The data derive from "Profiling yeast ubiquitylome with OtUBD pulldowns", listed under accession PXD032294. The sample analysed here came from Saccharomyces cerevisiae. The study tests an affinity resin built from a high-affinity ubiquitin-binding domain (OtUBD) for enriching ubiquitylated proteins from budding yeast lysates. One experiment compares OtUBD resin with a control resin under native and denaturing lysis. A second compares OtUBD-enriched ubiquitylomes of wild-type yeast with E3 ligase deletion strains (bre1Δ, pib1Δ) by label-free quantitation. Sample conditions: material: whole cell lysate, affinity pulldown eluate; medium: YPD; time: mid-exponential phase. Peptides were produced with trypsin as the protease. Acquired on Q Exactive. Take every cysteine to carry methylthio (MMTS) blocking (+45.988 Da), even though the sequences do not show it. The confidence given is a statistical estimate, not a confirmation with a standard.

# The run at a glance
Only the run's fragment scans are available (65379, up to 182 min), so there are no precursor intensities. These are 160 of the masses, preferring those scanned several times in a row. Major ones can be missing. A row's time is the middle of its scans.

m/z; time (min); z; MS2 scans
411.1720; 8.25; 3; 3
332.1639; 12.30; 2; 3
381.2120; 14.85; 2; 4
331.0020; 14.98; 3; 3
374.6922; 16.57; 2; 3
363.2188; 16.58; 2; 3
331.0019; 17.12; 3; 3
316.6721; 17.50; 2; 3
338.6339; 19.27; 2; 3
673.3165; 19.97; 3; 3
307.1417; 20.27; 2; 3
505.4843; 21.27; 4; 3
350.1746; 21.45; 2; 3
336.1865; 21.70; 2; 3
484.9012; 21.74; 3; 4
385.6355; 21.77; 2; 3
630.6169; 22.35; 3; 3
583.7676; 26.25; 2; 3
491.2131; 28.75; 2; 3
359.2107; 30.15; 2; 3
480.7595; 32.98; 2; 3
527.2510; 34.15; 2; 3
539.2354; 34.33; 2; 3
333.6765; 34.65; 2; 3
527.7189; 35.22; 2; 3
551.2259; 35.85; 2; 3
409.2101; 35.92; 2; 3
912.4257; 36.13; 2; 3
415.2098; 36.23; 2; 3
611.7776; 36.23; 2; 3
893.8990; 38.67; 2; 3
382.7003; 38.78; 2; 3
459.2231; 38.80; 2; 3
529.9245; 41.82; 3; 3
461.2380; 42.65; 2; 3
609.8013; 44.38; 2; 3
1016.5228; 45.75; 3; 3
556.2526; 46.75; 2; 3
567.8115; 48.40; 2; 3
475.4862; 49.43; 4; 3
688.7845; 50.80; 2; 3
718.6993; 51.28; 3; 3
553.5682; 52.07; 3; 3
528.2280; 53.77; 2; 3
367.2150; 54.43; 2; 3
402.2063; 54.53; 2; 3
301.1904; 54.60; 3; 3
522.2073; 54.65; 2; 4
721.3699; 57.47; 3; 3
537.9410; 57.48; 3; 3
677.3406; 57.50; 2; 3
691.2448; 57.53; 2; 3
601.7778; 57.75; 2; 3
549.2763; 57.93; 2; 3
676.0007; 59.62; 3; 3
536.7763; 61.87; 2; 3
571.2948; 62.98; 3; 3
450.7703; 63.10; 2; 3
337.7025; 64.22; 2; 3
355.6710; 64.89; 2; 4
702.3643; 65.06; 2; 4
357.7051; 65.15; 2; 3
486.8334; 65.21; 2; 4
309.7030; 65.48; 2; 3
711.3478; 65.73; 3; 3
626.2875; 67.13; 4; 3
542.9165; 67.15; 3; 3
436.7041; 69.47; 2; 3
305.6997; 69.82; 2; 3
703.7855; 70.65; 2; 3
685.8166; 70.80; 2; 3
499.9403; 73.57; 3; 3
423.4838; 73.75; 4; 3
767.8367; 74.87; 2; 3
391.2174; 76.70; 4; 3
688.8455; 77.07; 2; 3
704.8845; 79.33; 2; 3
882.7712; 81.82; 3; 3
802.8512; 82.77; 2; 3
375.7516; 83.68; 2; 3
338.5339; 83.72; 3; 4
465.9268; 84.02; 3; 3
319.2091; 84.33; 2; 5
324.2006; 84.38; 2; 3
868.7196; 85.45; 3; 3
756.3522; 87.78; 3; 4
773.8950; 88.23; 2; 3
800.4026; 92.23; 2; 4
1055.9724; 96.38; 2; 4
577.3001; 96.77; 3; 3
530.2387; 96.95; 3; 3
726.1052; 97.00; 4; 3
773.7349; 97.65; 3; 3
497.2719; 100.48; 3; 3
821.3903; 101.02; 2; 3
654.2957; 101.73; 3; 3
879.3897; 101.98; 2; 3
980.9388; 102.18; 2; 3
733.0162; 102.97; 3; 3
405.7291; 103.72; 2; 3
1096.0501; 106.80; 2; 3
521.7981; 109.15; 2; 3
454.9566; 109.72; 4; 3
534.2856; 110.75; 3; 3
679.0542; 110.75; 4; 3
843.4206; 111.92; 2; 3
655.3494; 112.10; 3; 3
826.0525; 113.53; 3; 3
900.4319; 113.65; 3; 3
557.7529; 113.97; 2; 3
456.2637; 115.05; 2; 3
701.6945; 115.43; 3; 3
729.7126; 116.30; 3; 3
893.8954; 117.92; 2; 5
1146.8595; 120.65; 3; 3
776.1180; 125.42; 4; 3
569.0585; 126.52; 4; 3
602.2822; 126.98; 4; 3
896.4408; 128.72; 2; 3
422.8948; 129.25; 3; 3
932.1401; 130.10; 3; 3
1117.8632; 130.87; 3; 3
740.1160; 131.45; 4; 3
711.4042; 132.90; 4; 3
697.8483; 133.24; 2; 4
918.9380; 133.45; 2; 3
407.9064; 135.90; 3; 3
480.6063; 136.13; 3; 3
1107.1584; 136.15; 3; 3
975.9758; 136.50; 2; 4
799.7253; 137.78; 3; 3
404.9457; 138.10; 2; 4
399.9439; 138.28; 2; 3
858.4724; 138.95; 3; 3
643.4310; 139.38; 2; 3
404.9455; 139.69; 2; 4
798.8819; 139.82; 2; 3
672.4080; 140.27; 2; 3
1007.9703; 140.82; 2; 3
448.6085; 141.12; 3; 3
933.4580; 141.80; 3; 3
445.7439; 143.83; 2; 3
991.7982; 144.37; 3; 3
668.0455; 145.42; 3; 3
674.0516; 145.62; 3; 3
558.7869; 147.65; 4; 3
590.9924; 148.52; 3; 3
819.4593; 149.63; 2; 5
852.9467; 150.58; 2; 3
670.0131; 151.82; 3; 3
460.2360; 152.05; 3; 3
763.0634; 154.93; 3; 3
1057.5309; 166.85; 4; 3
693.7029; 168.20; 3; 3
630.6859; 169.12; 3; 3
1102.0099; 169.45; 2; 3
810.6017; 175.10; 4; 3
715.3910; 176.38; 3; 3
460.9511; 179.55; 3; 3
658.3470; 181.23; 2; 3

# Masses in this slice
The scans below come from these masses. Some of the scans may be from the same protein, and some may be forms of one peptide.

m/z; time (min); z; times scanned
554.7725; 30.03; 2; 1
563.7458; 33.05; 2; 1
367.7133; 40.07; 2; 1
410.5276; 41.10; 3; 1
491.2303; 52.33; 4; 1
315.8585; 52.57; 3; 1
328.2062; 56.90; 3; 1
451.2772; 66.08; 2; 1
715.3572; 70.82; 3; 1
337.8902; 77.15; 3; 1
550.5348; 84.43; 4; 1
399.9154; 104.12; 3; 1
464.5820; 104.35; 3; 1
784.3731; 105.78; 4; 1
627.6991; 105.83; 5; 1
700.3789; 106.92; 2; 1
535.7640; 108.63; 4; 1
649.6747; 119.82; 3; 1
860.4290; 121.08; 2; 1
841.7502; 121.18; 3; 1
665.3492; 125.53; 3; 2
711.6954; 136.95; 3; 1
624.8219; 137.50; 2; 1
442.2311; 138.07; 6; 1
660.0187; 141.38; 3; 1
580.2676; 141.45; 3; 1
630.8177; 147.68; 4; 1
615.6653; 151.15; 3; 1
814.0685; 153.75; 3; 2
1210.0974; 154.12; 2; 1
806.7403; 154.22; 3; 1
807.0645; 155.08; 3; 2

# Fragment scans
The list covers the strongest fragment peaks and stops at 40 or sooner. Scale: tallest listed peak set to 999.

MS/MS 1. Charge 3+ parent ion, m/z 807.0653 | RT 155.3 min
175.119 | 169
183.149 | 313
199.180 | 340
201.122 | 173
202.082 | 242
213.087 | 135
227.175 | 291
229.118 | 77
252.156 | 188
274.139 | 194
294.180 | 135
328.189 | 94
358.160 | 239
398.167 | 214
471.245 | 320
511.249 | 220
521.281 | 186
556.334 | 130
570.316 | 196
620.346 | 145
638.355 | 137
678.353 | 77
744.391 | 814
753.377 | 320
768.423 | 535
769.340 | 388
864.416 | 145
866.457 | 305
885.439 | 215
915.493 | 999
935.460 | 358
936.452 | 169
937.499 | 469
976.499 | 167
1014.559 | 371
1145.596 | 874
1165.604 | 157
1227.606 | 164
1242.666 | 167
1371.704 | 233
Peptide: EFEAGSQNANLLPIAAN[Deamidated]EFNLR [low]
Ion assignments: 175.119 -> y(1) | 678.353 -> y(5) | 864.416 -> y(7) | 935.460 -> y(8) | 1145.596 -> y(10)

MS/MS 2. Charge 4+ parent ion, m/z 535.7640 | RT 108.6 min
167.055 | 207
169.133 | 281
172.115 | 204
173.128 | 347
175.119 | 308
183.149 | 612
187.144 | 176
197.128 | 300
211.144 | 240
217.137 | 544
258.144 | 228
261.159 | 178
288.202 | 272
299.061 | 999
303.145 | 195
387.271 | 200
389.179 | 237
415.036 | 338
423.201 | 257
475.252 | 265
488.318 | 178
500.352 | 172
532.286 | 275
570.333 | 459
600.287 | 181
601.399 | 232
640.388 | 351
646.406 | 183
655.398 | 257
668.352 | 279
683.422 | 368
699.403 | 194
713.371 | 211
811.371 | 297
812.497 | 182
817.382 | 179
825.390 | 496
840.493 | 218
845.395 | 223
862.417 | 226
Peptide: KGHPIIICNENDEVWAQK [low]
Ion assignments: 532.286 -> y(4) | 646.406 -> b(6) | 258.144 -> y(2)-NH3

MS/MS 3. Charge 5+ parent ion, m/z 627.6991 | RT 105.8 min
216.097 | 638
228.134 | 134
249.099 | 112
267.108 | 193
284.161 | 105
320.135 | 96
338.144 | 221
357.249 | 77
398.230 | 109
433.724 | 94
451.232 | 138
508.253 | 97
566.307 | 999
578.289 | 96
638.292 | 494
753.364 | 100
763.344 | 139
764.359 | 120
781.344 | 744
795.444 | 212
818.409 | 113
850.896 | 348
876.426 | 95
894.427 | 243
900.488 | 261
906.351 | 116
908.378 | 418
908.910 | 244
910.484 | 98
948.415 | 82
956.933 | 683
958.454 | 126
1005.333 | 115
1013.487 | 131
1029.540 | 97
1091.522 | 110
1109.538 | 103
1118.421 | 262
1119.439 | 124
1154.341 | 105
Peptide: EHAIGTDGLSQLPDSSTERDDDTKPFFR [high]
Ion assignments: 566.307 -> y(4) | 795.444 -> y(6) | 398.230 -> y(6)^2 | 910.484 -> y(7) | 850.896 -> y(14)^2 | 956.933 -> y(16)^2 | 638.292 -> y(16)^3 | 1013.487 -> y(17)^2 | 876.426 -> y(23)^3 | 267.108 -> b(2) | 338.144 -> b(3) | 451.232 -> b(4) | 508.253 -> b(5) | 781.344 -> b(8) | 894.427 -> b(9) | 1109.538 -> b(11) | 948.415 -> y(16)-NH3^2 | 249.099 -> b(2)-H2O | 320.135 -> b(3)-H2O | 763.344 -> b(8)-H2O | 1091.522 -> b(11)-H2O | 216.097 -> SQ internal

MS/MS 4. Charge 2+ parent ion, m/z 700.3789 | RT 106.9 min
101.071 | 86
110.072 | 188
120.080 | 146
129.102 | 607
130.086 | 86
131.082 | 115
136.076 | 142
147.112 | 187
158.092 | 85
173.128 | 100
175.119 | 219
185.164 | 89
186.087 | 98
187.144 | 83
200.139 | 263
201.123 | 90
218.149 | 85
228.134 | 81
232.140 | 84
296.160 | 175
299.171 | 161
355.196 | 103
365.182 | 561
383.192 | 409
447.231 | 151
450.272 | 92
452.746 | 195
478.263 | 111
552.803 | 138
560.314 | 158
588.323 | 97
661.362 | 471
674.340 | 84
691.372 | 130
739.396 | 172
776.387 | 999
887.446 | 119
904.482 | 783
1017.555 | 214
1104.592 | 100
Peptide: [Gln->pyro-Glu]-QIASLKDTLNSAR [very high]
Ion assignments: 175.119 -> y(1) | 447.231 -> y(4) | 560.314 -> y(5) | 661.362 -> y(6) | 776.387 -> y(7) | 904.482 -> y(8) | 452.746 -> y(8)^2 | 1104.592 -> y(10) | 552.803 -> y(10)^2 | 588.323 -> y(11)^2 | 296.160 -> b(3) | 383.192 -> b(4) | 739.396 -> b(7) | 158.092 -> y(1)-NH3 | 365.182 -> b(4)-H2O | 478.263 -> b(5)-H2O | 355.196 -> a(4) | 691.372 -> parent-H2O^2 | 173.128 -> SL-CO internal | 200.139 -> LN-CO internal | 201.123 -> SL internal | 228.134 -> LN internal | 101.071 -> imm(Q)

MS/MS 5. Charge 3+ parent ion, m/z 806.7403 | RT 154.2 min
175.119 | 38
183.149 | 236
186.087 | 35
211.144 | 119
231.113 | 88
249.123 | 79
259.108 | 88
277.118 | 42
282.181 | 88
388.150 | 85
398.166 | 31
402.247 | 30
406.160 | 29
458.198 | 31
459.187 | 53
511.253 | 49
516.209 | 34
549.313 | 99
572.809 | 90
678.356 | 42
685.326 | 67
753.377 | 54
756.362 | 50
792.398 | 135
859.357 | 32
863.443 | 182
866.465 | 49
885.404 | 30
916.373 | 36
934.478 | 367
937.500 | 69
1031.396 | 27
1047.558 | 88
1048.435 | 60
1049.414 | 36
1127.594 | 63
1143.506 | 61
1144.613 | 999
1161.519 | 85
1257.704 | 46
Peptide: EFEAGSQNANLLPIAANEFNLR [very high]
Ion assignments: 175.119 -> y(1) | 402.247 -> y(3) | 549.313 -> y(4) | 678.356 -> y(5) | 792.398 -> y(6) | 863.443 -> y(7) | 934.478 -> y(8) | 1047.558 -> y(9) | 1144.613 -> y(10) | 572.809 -> y(10)^2 | 1257.704 -> y(11) | 277.118 -> b(2) | 406.160 -> b(3) | 1048.435 -> b(10) | 1161.519 -> b(11) | 1127.594 -> y(10)-NH3 | 259.108 -> b(2)-H2O | 388.150 -> b(3)-H2O | 459.187 -> b(4)-H2O | 516.209 -> b(5)-H2O | 916.373 -> b(9)-H2O | 1031.396 -> b(10)-NH3 | 1143.506 -> b(11)-H2O | 249.123 -> a(2) | 183.149 -> LP-CO internal | 186.087 -> NA internal | 211.144 -> LP internal | 282.181 -> PIA internal

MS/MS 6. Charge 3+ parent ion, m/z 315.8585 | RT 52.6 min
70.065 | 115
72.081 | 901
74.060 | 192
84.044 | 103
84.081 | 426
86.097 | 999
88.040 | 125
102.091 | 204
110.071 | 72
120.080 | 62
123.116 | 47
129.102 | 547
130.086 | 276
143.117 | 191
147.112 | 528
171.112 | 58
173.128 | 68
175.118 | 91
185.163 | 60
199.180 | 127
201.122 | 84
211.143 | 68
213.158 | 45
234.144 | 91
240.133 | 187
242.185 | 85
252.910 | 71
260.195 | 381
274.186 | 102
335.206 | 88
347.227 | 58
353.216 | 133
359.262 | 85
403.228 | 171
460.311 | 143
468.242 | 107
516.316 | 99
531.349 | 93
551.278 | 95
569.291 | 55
Peptide: KIDELISK [high]; or EKIDTVLK [very low]
Another sequence also explains some of the peaks.
Ion assignments (best match): 147.112 -> y(1) | 74.060 -> y(1)^2 | 234.144 -> y(2) | 347.227 -> y(3) | 460.311 -> y(4) | 242.185 -> b(2) | 129.102 -> y(1)-H2O | 130.086 -> y(1)-NH3 | 468.242 -> b(4)-H2O | 84.044 -> imm(E-H2O) | 84.081 -> imm(K-NH3) | 86.097 -> imm(L/I) | 88.040 -> imm(D)

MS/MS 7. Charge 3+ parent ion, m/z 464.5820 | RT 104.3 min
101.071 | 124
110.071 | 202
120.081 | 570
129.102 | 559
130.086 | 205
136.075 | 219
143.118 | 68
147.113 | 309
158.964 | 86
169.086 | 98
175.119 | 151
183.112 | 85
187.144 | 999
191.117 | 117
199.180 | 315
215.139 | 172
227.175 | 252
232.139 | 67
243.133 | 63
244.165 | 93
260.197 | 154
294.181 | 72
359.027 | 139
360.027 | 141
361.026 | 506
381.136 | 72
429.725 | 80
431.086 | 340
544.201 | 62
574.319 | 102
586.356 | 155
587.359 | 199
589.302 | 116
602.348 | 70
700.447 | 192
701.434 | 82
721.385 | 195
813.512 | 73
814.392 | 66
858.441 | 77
Peptide: TLFATHFGQELK [very high]
Ion assignments: 147.113 -> y(1) | 260.197 -> y(2) | 574.319 -> y(5) | 721.385 -> y(6) | 858.441 -> y(7) | 429.725 -> y(7)^2 | 589.302 -> y(10)^2 | 215.139 -> b(2) | 129.102 -> y(1)-H2O | 130.086 -> y(1)-NH3 | 187.144 -> a(2) | 243.133 -> EL internal | 101.071 -> imm(Q) | 110.071 -> imm(H) | 120.081 -> imm(F)

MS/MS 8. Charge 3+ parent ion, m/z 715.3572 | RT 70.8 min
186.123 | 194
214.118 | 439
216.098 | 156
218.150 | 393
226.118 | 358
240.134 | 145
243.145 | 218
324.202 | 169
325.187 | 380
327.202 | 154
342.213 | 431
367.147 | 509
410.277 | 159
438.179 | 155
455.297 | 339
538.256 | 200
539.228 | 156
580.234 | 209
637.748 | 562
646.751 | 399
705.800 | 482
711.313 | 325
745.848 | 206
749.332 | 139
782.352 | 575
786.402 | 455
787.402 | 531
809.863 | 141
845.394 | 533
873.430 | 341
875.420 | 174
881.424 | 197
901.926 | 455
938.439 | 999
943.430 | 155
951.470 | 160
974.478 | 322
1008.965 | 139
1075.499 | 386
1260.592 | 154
Peptide: KNVIAETGAGQHGVATATACAK [very high]
Ion assignments: 218.150 -> y(2) | 367.147 -> y(3) | 438.179 -> y(4) | 539.228 -> y(5) | 711.313 -> y(7) | 782.352 -> y(8) | 881.424 -> y(9) | 938.439 -> y(10) | 1075.499 -> y(11) | 538.256 -> y(11)^2 | 1260.592 -> y(13) | 809.863 -> y(17)^2 | 845.394 -> y(18)^2 | 901.926 -> y(19)^2 | 951.470 -> y(20)^2 | 243.145 -> b(2) | 342.213 -> b(3) | 455.297 -> b(4) | 226.118 -> b(2)-NH3 | 324.202 -> b(3)-H2O | 325.187 -> b(3)-NH3 | 186.123 -> NV-CO internal | 214.118 -> NV internal | 327.202 -> NVI internal

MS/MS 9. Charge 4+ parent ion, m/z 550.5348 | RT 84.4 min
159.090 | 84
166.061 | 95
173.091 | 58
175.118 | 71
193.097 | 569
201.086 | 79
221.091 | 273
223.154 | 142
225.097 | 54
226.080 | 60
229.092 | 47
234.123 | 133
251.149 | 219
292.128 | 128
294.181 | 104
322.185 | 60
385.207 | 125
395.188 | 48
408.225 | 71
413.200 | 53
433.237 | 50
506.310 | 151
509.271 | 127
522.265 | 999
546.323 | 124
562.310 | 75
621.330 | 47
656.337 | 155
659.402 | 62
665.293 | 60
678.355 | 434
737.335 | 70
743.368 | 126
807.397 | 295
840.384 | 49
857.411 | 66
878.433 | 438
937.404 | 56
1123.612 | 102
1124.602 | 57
Peptide: LHGEWNLSHPETHIINTAK with an M+2 precursor [high]
Ion assignments: 433.237 -> y(4) | 546.323 -> y(5) | 659.402 -> y(6) | 1123.612 -> y(10) | 562.310 -> y(10)^2 | 251.149 -> b(2) | 737.335 -> b(6) | 223.154 -> a(2) | 159.090 -> imm(W)

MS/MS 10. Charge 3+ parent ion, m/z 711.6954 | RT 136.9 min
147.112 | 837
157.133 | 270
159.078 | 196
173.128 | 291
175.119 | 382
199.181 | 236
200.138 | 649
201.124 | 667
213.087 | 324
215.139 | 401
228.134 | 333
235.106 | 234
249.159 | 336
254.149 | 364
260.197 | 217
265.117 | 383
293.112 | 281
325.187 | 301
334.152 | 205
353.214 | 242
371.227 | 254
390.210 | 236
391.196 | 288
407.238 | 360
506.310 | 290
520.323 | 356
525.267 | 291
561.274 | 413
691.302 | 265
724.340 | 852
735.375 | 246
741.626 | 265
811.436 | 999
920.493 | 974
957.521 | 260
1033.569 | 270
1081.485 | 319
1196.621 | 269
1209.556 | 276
Peptide: HGIVLFSGLGADELYGGYHK [high]
Ion assignments: 147.112 -> y(1) | 561.274 -> y(5) | 724.340 -> y(6) | 1081.485 -> y(9) | 1209.556 -> y(11) | 407.238 -> b(4) | 520.323 -> b(5) | 811.436 -> b(8) | 325.187 -> b(6)-H2O^2 | 228.134 -> GLG internal | 391.196 -> LYGG internal

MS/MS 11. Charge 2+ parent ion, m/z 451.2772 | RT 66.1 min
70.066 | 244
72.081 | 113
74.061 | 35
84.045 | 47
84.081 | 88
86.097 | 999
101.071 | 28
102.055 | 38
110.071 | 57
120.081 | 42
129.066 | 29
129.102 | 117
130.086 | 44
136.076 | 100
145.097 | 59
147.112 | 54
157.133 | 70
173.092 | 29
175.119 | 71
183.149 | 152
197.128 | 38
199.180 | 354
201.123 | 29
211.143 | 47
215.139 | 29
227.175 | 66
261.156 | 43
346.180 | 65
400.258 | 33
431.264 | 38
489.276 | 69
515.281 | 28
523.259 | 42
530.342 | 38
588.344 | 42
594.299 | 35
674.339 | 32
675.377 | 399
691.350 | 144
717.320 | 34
Peptide: LISVVNTR [very high]
Ion assignments: 175.119 -> y(1) | 489.276 -> y(4) | 588.344 -> y(5) | 675.377 -> y(6) | 227.175 -> b(2) | 199.180 -> a(2) | 201.123 -> IS internal | 72.081 -> imm(V) | 74.061 -> imm(T) | 86.097 -> imm(L/I)

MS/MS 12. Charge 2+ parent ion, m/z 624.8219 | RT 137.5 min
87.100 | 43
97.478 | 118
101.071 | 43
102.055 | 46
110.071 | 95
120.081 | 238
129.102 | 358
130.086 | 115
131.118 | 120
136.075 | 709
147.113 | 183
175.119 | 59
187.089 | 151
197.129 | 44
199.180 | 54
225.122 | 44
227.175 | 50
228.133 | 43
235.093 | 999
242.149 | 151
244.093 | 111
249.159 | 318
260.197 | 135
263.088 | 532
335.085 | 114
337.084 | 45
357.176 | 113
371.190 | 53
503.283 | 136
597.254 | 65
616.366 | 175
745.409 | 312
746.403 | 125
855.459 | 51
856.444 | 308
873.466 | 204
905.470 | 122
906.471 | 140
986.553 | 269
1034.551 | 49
Peptide: CLLQEINELK [very high]
Ion assignments: 147.113 -> y(1) | 260.197 -> y(2) | 503.283 -> y(4) | 616.366 -> y(5) | 745.409 -> y(6) | 873.466 -> y(7) | 986.553 -> y(8) | 263.088 -> b(2) | 129.102 -> y(1)-H2O | 130.086 -> y(1)-NH3 | 855.459 -> y(7)-H2O | 856.444 -> y(7)-NH3 | 235.093 -> a(2) | 199.180 -> LL-CO internal | 227.175 -> LL internal | 228.133 -> IN internal | 242.149 -> LQ internal | 244.093 -> NE internal | 357.176 -> EIN internal | 371.190 -> LQE internal | 101.071 -> imm(Q) | 102.055 -> imm(E)

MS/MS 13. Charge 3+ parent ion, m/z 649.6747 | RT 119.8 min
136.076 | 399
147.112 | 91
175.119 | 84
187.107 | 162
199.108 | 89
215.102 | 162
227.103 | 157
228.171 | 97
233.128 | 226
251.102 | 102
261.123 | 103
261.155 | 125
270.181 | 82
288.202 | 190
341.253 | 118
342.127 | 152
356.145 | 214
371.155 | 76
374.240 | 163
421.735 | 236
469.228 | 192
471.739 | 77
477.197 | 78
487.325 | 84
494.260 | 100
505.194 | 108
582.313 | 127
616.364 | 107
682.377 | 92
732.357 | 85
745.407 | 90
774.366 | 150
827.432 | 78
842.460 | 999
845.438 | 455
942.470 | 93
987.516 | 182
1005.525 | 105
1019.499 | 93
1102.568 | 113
Peptide: VKIPEDYPYPEEILNK [very high]
Ion assignments: 147.112 -> y(1) | 261.155 -> y(2) | 374.240 -> y(3) | 487.325 -> y(4) | 616.364 -> y(5) | 745.407 -> y(6) | 842.460 -> y(7) | 421.735 -> y(7)^2 | 1005.525 -> y(8) | 1102.568 -> y(9) | 228.171 -> b(2) | 341.253 -> b(3) | 682.377 -> b(6) | 845.438 -> b(7) | 987.516 -> y(8)-H2O | 494.260 -> y(8)-H2O^2 | 827.432 -> b(7)-H2O | 199.108 -> PE-CO internal | 227.103 -> PE internal | 233.128 -> YP-CO internal | 261.123 -> YP internal | 342.127 -> PED internal | 356.145 -> PEE internal | 469.228 -> PEEI internal | 505.194 -> PEDY internal | 582.313 -> PEEIL internal | 136.076 -> imm(Y)

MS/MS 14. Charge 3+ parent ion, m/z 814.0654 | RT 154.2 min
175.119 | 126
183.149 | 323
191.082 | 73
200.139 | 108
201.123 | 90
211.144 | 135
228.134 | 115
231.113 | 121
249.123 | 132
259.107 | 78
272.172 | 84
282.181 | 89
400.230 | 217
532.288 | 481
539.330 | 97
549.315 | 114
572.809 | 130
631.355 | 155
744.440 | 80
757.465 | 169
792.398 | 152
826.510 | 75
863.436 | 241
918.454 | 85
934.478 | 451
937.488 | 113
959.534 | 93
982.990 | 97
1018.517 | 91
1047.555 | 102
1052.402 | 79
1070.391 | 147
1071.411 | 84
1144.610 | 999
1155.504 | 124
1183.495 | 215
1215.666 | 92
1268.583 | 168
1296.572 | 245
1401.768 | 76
Peptide: EFEAGSQNANLLPIAANEFNLR, carrying a sodium ion in place of a proton (+21.982 Da) at an undetermined site [low]
Ion assignments: 175.119 -> y(1) | 549.315 -> y(4) | 792.398 -> y(6) | 863.436 -> y(7) | 934.478 -> y(8) | 1047.555 -> y(9) | 1144.610 -> y(10) | 572.809 -> y(10)^2 | 1183.495 -> b(11) | 1296.572 -> b(12) | 532.288 -> y(4)-NH3 | 259.107 -> b(2)-H2O | 1052.402 -> b(10)-H2O | 249.123 -> a(2) | 1155.504 -> a(11) | 1268.583 -> a(12) | 183.149 -> LP-CO internal | 200.139 -> NL-CO internal | 211.144 -> LP internal | 228.134 -> NL internal | 282.181 -> PIA internal

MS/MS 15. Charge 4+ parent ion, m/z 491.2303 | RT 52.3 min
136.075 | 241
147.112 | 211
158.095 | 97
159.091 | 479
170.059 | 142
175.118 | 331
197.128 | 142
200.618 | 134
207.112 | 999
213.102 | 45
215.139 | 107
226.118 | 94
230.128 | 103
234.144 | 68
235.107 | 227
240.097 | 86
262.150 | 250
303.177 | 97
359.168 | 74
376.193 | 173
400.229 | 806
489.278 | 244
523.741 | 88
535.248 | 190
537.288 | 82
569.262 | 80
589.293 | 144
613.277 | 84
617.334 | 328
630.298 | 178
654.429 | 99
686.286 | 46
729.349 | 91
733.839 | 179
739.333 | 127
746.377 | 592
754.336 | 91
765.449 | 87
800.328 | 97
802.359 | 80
Peptide: WATHGRPEQVNCHPQR [very high]
Ion assignments: 175.118 -> y(1) | 303.177 -> y(2) | 400.229 -> y(3) | 200.618 -> y(3)^2 | 537.288 -> y(4) | 686.286 -> y(5) | 800.328 -> y(6) | 733.839 -> y(12)^2 | 535.248 -> y(13)^3 | 359.168 -> b(3) | 523.741 -> b(9)-NH3^2 | 630.298 -> b(11)-NH3^2 | 230.128 -> a(2) | 159.091 -> imm(W)

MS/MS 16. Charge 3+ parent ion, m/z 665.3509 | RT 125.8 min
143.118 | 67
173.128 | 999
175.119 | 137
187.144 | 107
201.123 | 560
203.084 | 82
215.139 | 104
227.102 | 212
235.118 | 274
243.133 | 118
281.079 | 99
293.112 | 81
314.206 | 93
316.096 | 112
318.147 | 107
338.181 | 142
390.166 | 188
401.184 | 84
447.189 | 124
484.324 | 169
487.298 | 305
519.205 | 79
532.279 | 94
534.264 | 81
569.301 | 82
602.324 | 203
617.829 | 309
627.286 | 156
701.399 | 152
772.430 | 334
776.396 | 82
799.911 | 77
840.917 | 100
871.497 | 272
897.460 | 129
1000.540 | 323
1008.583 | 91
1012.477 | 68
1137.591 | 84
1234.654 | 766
Peptide: SLLEM[Oxidation]GIPHEVAVDALQR [very high]
Ion assignments: 175.119 -> y(1) | 487.298 -> y(4) | 602.324 -> y(5) | 772.430 -> y(7) | 871.497 -> y(8) | 1000.540 -> y(9) | 1137.591 -> y(10) | 569.301 -> y(10)^2 | 1234.654 -> y(11) | 617.829 -> y(11)^2 | 776.396 -> y(14)^2 | 840.917 -> y(15)^2 | 897.460 -> y(16)^2 | 201.123 -> b(2) | 314.206 -> b(3) | 173.128 -> a(2) | 215.139 -> LE-CO internal | 235.118 -> PH internal | 243.133 -> LE internal | 318.147 -> M[Oxidation]GI internal | 390.166 -> LEM[Oxidation] internal | 447.189 -> LEM[Oxidation]G internal | 534.264 -> PHEVA internal

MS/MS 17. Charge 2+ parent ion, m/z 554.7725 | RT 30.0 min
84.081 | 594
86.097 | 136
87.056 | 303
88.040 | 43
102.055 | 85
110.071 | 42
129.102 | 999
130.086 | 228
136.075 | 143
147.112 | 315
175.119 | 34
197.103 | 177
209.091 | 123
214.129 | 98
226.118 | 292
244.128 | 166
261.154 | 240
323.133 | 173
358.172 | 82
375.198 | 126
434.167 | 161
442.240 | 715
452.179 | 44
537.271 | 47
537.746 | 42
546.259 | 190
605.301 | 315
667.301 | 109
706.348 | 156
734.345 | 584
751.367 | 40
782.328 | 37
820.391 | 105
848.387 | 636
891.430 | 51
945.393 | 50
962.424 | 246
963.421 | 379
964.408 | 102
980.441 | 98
Peptide: GRIDYENNK [very high]
Ion assignments: 147.112 -> y(1) | 261.154 -> y(2) | 375.198 -> y(3) | 667.301 -> y(5) | 782.328 -> y(6) | 214.129 -> b(2) | 442.240 -> b(4) | 605.301 -> b(5) | 734.345 -> b(6) | 848.387 -> b(7) | 962.424 -> b(8) | 129.102 -> y(1)-H2O | 130.086 -> y(1)-NH3 | 244.128 -> y(2)-NH3 | 358.172 -> y(3)-NH3 | 197.103 -> b(2)-NH3 | 706.348 -> a(6) | 820.391 -> a(7) | 546.259 -> parent-NH3^2 | 84.081 -> imm(K-NH3) | 86.097 -> imm(L/I) | 87.056 -> imm(N) | 88.040 -> imm(D) | 102.055 -> imm(E) | 136.075 -> imm(Y)

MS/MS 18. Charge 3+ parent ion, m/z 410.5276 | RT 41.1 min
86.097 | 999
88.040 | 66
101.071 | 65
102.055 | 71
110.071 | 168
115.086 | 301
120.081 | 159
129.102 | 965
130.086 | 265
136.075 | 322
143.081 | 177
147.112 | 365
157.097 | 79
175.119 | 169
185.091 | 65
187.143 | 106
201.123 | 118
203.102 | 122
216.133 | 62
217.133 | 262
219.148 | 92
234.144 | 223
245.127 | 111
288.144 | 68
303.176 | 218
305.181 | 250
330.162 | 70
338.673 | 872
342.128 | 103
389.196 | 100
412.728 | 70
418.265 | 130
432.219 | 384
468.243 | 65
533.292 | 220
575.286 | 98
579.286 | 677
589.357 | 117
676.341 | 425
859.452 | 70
Peptide: M[Oxidation]EEYKDLASK [very high]
Ion assignments: 147.112 -> y(1) | 234.144 -> y(2) | 305.181 -> y(3) | 418.265 -> y(4) | 533.292 -> y(5) | 412.728 -> y(7)^2 | 129.102 -> y(1)-H2O | 130.086 -> y(1)-NH3 | 216.133 -> y(2)-H2O | 201.123 -> y(4)-NH3^2 | 468.243 -> y(8)-H2O^2 | 342.128 -> b(3)-CH4SO | 389.196 -> parent-CH4SO^3 | 86.097 -> imm(L/I) | 88.040 -> imm(D) | 102.055 -> imm(E) | 136.075 -> imm(Y)

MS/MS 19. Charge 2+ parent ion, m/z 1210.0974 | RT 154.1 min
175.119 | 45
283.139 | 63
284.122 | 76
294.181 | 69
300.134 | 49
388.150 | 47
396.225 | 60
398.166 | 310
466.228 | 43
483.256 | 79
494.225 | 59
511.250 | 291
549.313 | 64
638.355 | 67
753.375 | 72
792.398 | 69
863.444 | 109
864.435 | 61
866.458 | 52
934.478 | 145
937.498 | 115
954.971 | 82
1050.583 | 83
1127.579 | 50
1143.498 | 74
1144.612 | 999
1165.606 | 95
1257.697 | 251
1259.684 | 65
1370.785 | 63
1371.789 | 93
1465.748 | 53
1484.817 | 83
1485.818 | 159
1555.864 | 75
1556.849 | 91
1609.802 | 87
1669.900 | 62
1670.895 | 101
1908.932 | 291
Relative to scan 5, this peptide measures about 0.98 Da heavier. Shared peaks include scan 5's y(1), y(4), y(6), y(7), y(8), y(10) and y(11).
Peptide: EFEAGSQNAN[Deamidated]LLPIAANEFNLR [moderate]; or EFEAGSQN[Deamidated]ANLLPIAANEFNLR [very low]
The peaks do not settle the modification site.
Ion assignments (best match): 175.119 -> y(1) | 549.313 -> y(4) | 792.398 -> y(6) | 863.444 -> y(7) | 934.478 -> y(8) | 1144.612 -> y(10) | 1257.697 -> y(11) | 1370.785 -> y(12) | 1485.818 -> y(13) | 1556.849 -> y(14) | 1670.895 -> y(15) | 1127.579 -> y(10)-NH3 | 388.150 -> b(3)-H2O | 1609.802 -> b(16)-H2O | 1371.789 -> y(12) isotope

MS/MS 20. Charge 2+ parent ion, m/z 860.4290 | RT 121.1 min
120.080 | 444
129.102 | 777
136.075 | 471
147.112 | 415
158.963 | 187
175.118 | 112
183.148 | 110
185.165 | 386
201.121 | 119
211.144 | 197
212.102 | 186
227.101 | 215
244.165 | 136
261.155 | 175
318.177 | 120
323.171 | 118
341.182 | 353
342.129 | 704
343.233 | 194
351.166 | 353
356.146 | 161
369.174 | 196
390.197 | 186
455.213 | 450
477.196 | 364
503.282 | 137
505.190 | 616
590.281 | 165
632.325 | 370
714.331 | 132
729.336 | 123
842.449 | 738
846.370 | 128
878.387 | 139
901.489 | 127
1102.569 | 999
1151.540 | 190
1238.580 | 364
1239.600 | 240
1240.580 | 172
Compared with scan 13, this peptide measures about 227.16 Da lighter. Recurring here: that scan's y(1), y(2), y(7) and y(9). Shifted by that mass: that scan's b(6) to 455.213 (b(4) here).
Peptide: IPEDYPYPEEILNK [high]
Ion assignments: 147.112 -> y(1) | 261.155 -> y(2) | 842.449 -> y(7) | 1102.569 -> y(9) | 211.144 -> b(2) | 455.213 -> b(4) | 878.387 -> b(7) | 129.102 -> y(1)-H2O | 183.148 -> a(2) | 342.129 -> PED internal | 356.146 -> PEE internal | 505.190 -> PEDY internal | 136.075 -> imm(Y)

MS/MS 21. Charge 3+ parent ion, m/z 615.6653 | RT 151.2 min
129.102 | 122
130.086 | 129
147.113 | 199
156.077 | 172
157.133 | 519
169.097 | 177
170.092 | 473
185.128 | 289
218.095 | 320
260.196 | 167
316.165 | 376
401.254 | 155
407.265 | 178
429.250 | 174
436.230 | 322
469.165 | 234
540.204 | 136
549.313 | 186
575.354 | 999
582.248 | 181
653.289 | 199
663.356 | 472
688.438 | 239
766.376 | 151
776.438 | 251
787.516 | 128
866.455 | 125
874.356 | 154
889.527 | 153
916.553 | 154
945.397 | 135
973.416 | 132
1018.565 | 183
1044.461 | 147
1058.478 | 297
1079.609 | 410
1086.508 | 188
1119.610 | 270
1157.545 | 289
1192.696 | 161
Peptide: LADSEHLYEVLPAFIK [very high]
Ion assignments: 147.113 -> y(1) | 260.196 -> y(2) | 407.265 -> y(3) | 575.354 -> y(5) | 688.438 -> y(6) | 916.553 -> y(8) | 1079.609 -> y(9) | 1192.696 -> y(10) | 866.455 -> y(15)^2 | 185.128 -> b(2) | 653.289 -> b(6) | 766.376 -> b(7) | 1058.478 -> b(9) | 1157.545 -> b(10) | 129.102 -> y(1)-H2O | 130.086 -> y(1)-NH3 | 157.133 -> a(2) | 169.097 -> PA internal | 316.165 -> PAF internal | 429.250 -> LPAF internal | 469.165 -> DSEH internal

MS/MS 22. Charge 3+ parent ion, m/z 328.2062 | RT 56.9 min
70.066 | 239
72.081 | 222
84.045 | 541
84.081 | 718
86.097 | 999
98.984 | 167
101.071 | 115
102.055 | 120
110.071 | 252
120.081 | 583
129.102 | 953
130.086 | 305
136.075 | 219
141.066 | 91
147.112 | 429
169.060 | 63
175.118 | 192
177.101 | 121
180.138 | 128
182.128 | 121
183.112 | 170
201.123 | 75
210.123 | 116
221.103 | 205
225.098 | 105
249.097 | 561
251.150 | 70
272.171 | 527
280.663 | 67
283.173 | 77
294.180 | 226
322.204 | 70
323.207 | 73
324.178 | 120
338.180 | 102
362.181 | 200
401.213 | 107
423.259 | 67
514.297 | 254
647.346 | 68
Peptide: QVLKLEPR [very high]
Ion assignments: 175.118 -> y(1) | 272.171 -> y(2) | 401.213 -> y(3) | 514.297 -> y(4) | 210.123 -> b(2)-H2O | 323.207 -> b(3)-H2O | 101.071 -> a(1) | 322.204 -> parent-H2O^3 | 70.066 -> imm(P) | 72.081 -> imm(V) | 84.045 -> imm(E-H2O) | 84.081 -> imm(K-NH3) | 86.097 -> imm(L/I) | 102.055 -> imm(E)

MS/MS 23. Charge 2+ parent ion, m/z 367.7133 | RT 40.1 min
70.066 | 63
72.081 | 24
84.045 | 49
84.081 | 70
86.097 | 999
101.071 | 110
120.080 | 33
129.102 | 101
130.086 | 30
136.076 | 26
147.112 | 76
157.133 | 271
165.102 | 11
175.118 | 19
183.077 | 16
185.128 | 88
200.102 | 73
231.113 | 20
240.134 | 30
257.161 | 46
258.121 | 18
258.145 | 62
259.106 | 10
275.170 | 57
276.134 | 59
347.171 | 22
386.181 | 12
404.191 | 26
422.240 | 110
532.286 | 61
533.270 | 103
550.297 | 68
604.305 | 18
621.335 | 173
Peptide: AIQFGAK [high]
Ion assignments: 147.112 -> y(1) | 275.170 -> y(3) | 422.240 -> y(4) | 550.297 -> y(5) | 185.128 -> b(2) | 129.102 -> y(1)-H2O | 130.086 -> y(1)-NH3 | 257.161 -> y(3)-H2O | 258.145 -> y(3)-NH3 | 533.270 -> y(5)-NH3 | 157.133 -> a(2) | 276.134 -> QF internal | 404.191 -> QFGA internal | 84.045 -> imm(Q-NH3) | 84.081 -> imm(K-NH3) | 86.097 -> imm(L/I) | 101.071 -> imm(Q) | 120.080 -> imm(F)

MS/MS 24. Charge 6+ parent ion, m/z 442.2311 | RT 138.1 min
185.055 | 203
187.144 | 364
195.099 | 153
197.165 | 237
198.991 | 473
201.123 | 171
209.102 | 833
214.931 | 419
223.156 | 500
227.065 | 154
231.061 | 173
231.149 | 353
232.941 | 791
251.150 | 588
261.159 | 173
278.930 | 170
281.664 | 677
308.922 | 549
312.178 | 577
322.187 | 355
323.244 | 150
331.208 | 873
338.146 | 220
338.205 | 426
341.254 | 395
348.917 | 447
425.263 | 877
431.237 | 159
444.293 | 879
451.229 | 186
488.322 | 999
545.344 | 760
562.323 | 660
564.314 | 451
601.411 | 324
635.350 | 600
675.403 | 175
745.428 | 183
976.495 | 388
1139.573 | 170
Peptide: KVLFLEDDDLAHIYDGELHIHR [high]
Ion assignments: 312.178 -> y(2) | 425.263 -> y(3) | 562.323 -> y(4) | 281.664 -> y(4)^2 | 675.403 -> y(5) | 338.205 -> y(5)^2 | 431.237 -> y(7)^2 | 976.495 -> y(8) | 341.254 -> b(3) | 488.322 -> b(4) | 601.411 -> b(5) | 323.244 -> b(3)-H2O | 322.187 -> LAH internal

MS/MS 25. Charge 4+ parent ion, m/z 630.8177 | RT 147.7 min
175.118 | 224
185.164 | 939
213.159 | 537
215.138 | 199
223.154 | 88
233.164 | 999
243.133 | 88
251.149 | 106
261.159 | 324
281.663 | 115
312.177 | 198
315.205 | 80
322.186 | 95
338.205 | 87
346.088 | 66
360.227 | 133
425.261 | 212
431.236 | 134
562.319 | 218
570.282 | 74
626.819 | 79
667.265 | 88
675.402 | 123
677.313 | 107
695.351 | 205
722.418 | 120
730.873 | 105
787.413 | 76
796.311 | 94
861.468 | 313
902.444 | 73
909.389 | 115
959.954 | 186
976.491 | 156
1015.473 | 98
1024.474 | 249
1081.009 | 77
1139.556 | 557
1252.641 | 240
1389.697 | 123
Compared with scan 24, this peptide measures about 128.10 Da lighter. Recurring here: scan 24's y(2), y(3), y(4), y(4)^2, y(5), y(5)^2, y(7)^2 and y(8). Moved by the same mass: scan 24's b(3) to 213.159 (b(2) here), b(4) to 360.227 (b(3) here).
Peptide: VLFLEDDDLAHIYDGELHIHR [very high]
Ion assignments: 175.118 -> y(1) | 312.177 -> y(2) | 425.261 -> y(3) | 562.319 -> y(4) | 281.663 -> y(4)^2 | 675.402 -> y(5) | 338.205 -> y(5)^2 | 861.468 -> y(7) | 431.236 -> y(7)^2 | 976.491 -> y(8) | 1139.556 -> y(9) | 570.282 -> y(9)^2 | 1252.641 -> y(10) | 626.819 -> y(10)^2 | 1389.697 -> y(11) | 695.351 -> y(11)^2 | 730.873 -> y(12)^2 | 787.413 -> y(13)^2 | 902.444 -> y(15)^2 | 959.954 -> y(16)^2 | 1024.474 -> y(17)^2 | 1081.009 -> y(18)^2 | 213.159 -> b(2) | 360.227 -> b(3) | 1015.473 -> y(17)-H2O^2 | 185.164 -> a(2) | 215.138 -> LE-CO internal | 223.154 -> HI-CO internal | 233.164 -> LF-CO internal | 243.133 -> LE internal | 251.149 -> HI internal | 261.159 -> LF internal | 322.186 -> LAH internal | 346.088 -> DDD internal

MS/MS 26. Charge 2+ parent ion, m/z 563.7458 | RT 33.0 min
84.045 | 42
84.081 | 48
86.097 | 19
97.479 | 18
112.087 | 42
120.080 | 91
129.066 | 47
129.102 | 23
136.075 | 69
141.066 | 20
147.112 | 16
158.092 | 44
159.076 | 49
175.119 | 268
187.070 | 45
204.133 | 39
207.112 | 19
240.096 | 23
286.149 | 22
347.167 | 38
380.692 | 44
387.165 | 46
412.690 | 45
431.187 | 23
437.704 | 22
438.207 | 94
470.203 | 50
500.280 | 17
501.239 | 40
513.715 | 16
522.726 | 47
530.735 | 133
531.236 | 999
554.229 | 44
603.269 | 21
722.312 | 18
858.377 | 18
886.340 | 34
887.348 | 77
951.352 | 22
Peptide: EQFAAM[Oxidation]NN[Deamidated]GK [low]; or EQFAAM[Oxidation]N[Deamidated]NGK [very low]
The peaks do not settle the modification site.
Ion assignments (best match): 147.112 -> y(1) | 204.133 -> y(2) | 722.312 -> y(7) | 129.102 -> y(1)-H2O | 240.096 -> b(2)-H2O | 387.165 -> b(3)-H2O | 84.045 -> imm(E-H2O) | 84.081 -> imm(K-NH3) | 120.080 -> imm(F)

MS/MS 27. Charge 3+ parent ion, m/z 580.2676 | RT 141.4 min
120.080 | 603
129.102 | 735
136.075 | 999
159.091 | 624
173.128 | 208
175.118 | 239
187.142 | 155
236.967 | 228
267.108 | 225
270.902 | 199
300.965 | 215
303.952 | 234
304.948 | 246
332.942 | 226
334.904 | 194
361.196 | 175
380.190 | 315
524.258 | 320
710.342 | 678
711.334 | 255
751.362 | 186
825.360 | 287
Peptide: HELLEEYDWYWR [very high]
Ion assignments: 175.118 -> y(1) | 361.196 -> y(2) | 524.258 -> y(3) | 710.342 -> y(4) | 825.360 -> y(5) | 267.108 -> b(2) | 380.190 -> b(3) | 751.362 -> b(6) | 136.075 -> imm(Y) | 159.091 -> imm(W)

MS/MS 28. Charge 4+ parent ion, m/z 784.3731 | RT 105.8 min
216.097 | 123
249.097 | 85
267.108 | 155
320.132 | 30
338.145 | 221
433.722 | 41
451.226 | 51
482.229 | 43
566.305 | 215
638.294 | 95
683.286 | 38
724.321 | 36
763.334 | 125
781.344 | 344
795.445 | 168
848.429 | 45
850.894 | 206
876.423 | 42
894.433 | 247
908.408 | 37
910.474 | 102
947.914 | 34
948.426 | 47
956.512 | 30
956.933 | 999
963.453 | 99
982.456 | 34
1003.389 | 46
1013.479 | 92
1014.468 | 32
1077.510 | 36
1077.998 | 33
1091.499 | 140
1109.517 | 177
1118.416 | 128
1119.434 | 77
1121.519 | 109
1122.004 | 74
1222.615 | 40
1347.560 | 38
The same neutral mass as scan 3, in a different charge state and at about the same time. Shared peaks include scan 3's b(11), y(4), y(6), y(7), y(14)^2, y(16)^2, y(16)^3 and y(17)^2.
Peptide: EHAIGTDGLSQLPDSSTERDDDTKPFFR [very high]
Ion assignments: 566.305 -> y(4) | 795.445 -> y(6) | 910.474 -> y(7) | 850.894 -> y(14)^2 | 908.408 -> y(15)^2 | 956.933 -> y(16)^2 | 638.294 -> y(16)^3 | 1013.479 -> y(17)^2 | 1077.510 -> y(18)^2 | 267.108 -> b(2) | 338.145 -> b(3) | 451.226 -> b(4) | 724.321 -> b(7) | 781.344 -> b(8) | 894.433 -> b(9) | 1109.517 -> b(11) | 1222.615 -> b(12) | 947.914 -> y(16)-H2O^2 | 948.426 -> y(16)-NH3^2 | 249.097 -> b(2)-H2O | 320.132 -> b(3)-H2O | 763.334 -> b(8)-H2O | 963.453 -> b(10)-H2O | 482.229 -> b(10)-H2O^2 | 1091.499 -> b(11)-H2O | 216.097 -> SQ internal

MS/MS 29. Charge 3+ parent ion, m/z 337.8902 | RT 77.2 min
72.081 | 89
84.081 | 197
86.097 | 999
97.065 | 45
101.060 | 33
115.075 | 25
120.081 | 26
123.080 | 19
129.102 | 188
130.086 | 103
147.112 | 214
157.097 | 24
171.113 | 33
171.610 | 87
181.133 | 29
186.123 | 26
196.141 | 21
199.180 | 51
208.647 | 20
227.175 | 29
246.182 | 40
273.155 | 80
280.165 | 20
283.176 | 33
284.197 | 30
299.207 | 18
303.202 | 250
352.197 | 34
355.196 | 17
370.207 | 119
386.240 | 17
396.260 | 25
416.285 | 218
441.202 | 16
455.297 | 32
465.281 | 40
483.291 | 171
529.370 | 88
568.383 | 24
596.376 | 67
Peptide: KGSPLLIGVK [very high]
Ion assignments: 147.112 -> y(1) | 246.182 -> y(2) | 303.202 -> y(3) | 416.285 -> y(4) | 208.647 -> y(4)^2 | 529.370 -> y(5) | 186.123 -> b(2) | 273.155 -> b(3) | 370.207 -> b(4) | 483.291 -> b(5) | 596.376 -> b(6) | 129.102 -> y(1)-H2O | 130.086 -> y(1)-NH3 | 352.197 -> b(4)-H2O | 465.281 -> b(5)-H2O | 455.297 -> a(5) | 568.383 -> a(6) | 157.097 -> GV internal | 171.113 -> IG internal | 199.180 -> LL-CO internal | 227.175 -> LL internal | 284.197 -> LIG internal | 355.196 -> GSPL internal | 72.081 -> imm(V) | 84.081 -> imm(K-NH3) | 86.097 -> imm(L/I)

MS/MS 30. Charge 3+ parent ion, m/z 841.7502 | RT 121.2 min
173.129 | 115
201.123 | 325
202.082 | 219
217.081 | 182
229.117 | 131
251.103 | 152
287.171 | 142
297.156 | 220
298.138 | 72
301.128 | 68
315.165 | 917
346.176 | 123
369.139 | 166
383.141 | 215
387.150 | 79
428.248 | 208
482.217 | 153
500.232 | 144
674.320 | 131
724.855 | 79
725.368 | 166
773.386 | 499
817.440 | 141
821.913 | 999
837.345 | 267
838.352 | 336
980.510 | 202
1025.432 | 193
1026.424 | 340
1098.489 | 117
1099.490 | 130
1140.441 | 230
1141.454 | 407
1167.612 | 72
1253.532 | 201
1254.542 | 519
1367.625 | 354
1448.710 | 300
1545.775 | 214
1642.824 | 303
Peptide: YSISETSIPPPSYSIVQHNEFK [low]
Ion assignments: 674.320 -> y(5) | 1448.710 -> y(12) | 724.855 -> y(12)^2 | 1545.775 -> y(13) | 773.386 -> y(13)^2 | 1642.824 -> y(14) | 821.913 -> y(14)^2 | 251.103 -> b(2) | 346.176 -> b(3)-H2O | 428.248 -> SIVQ internal

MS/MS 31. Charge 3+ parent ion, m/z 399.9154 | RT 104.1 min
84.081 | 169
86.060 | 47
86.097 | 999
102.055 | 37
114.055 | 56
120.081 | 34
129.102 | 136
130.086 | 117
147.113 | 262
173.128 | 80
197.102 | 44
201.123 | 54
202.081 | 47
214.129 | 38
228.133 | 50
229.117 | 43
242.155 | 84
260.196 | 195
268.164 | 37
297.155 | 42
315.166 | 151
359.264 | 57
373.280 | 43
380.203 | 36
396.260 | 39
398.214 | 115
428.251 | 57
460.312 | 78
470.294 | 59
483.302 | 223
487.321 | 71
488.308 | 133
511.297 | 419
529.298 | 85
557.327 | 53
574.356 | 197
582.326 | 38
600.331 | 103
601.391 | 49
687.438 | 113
Peptide: GRPSLINSLIK [very high]
Ion assignments: 147.113 -> y(1) | 260.196 -> y(2) | 373.280 -> y(3) | 460.312 -> y(4) | 574.356 -> y(5) | 687.438 -> y(6) | 214.129 -> b(2) | 398.214 -> b(4) | 511.297 -> b(5) | 129.102 -> y(1)-H2O | 130.086 -> y(1)-NH3 | 557.327 -> y(5)-NH3 | 197.102 -> b(2)-NH3 | 380.203 -> b(4)-H2O | 483.302 -> a(5) | 173.128 -> SL-CO internal | 201.123 -> SL internal | 202.081 -> NS internal | 228.133 -> IN internal | 297.155 -> INS-H2O internal | 315.166 -> INS internal | 428.251 -> SLIN internal | 84.081 -> imm(K-NH3) | 86.097 -> imm(L/I)

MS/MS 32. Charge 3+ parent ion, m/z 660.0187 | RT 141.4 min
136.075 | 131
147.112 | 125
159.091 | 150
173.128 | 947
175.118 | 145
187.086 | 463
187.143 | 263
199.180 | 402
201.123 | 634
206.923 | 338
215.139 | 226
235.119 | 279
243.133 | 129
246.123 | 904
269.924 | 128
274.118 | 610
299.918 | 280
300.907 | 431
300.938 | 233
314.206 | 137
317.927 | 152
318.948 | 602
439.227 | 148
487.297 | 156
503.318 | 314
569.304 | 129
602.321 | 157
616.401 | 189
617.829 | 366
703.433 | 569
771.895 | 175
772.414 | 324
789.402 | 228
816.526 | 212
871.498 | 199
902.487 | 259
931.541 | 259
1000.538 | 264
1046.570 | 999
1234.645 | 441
Relative to scan 16, this peptide measures about 16.00 Da lighter. Recurring here: that scan's y(1), y(4), y(5), y(8), y(9), y(10)^2, y(11) and y(11)^2.
Peptide: SLLEMGIPHEVAVDALQR [very high]
Ion assignments: 175.118 -> y(1) | 487.297 -> y(4) | 602.321 -> y(5) | 871.498 -> y(8) | 1000.538 -> y(9) | 569.304 -> y(10)^2 | 1234.645 -> y(11) | 617.829 -> y(11)^2 | 201.123 -> b(2) | 314.206 -> b(3) | 173.128 -> a(2)

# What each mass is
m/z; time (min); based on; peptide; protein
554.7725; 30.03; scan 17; GRIDYENNK; GFA1
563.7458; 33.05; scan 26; EQFAAM[Oxidation]NN[Deamidated]GK (only a guess); TRP5, if the peptide is right
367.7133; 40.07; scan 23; AIQFGAK; YML096W
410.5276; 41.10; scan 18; M[Oxidation]EEYKDLASK; RUP1
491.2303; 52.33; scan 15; WATHGRPEQVNCHPQR; GFA1
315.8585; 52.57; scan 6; KIDELISK; MSH1
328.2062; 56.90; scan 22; QVLKLEPR; GFA1
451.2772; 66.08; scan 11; LISVVNTR; RUP1
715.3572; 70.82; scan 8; KNVIAETGAGQHGVATATACAK; TRP5
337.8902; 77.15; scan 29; KGSPLLIGVK; GFA1
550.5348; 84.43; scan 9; LHGEWNLSHPETHIINTAK with an M+2 precursor; RUP1
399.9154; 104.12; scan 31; GRPSLINSLIK; BNA3
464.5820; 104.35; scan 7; TLFATHFGQELK; MSH1
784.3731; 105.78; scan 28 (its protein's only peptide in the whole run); EHAIGTDGLSQLPDSSTERDDDTKPFFR; TUB4 (rests on one peptide)
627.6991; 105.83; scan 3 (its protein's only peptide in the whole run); EHAIGTDGLSQLPDSSTERDDDTKPFFR; TUB4 (rests on one peptide)
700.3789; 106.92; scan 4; [Gln->pyro-Glu]-QIASLKDTLNSAR; RUP1
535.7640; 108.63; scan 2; KGHPIIICNENDEVWAQK (uncertain); GFA1, if the peptide is right
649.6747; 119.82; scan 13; VKIPEDYPYPEEILNK; BNA3
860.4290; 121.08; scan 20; IPEDYPYPEEILNK; BNA3
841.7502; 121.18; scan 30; YSISETSIPPPSYSIVQHNEFK (uncertain); RUP1, if the peptide is right
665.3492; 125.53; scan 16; SLLEM[Oxidation]GIPHEVAVDALQR; RUP1
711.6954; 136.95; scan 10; HGIVLFSGLGADELYGGYHK; YML096W
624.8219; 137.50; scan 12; CLLQEINELK; RUP1
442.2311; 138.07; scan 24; KVLFLEDDDLAHIYDGELHIHR; GFA1
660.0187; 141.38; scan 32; SLLEMGIPHEVAVDALQR; RUP1
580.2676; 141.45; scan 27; HELLEEYDWYWR; KRE2
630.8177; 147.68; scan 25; VLFLEDDDLAHIYDGELHIHR; GFA1
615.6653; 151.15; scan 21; LADSEHLYEVLPAFIK; RUP1
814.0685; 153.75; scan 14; EFEAGSQNANLLPIAANEFNLR + a sodium ion in place of a proton (+21.982 Da) (site open) (only a guess); GFA1, if the peptide is right
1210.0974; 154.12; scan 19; EFEAGSQNAN[Deamidated]LLPIAANEFNLR (site uncertain); GFA1
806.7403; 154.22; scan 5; EFEAGSQNANLLPIAANEFNLR; GFA1
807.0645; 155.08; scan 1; EFEAGSQNANLLPIAAN[Deamidated]EFNLR (uncertain); GFA1, if the peptide is right

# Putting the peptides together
- Scans 4, 9, 11, 12, 16, 18, 21 and 32: 7 peptides of UBA domain-containing protein RUP1 (RUP1, Q12242). These scans cover residues 9-26, 243-250, 274-289, 443-452, 484-496 and 500-528 of its 671 residues. Scan 30 may belong here too.
- Scans 5, 15, 17, 19, 22, 24, 25 and 29: 7 peptides of Glutamine--fructose-6-phosphate aminotransferase [isomerizing] (GFA1, P14742). These scans cover residues 88-103, 197-206, 248-269, 303-324, 373-381 and 550-557 of its 717 residues. Scans 1, 2 and 14 may belong here too.
- Scans 6 and 7: 2 peptides of DNA mismatch repair protein MSH1, mitochondrial (MSH1, P25846). These scans cover residues 627-634 and 880-891 of its 959 residues.
- Scans 10 and 23: 2 peptides of Asparagine synthetase domain-containing protein YML096W (YML096W, Q04489). These scans cover residues 390-409 and 496-502 of its 525 residues.
- Scans 13, 20 and 31: 3 peptides of Probable kynurenine--oxoglutarate transaminase BNA3 (BNA3, P47039). These scans cover residues 93-103 and 367-382 of its 444 residues.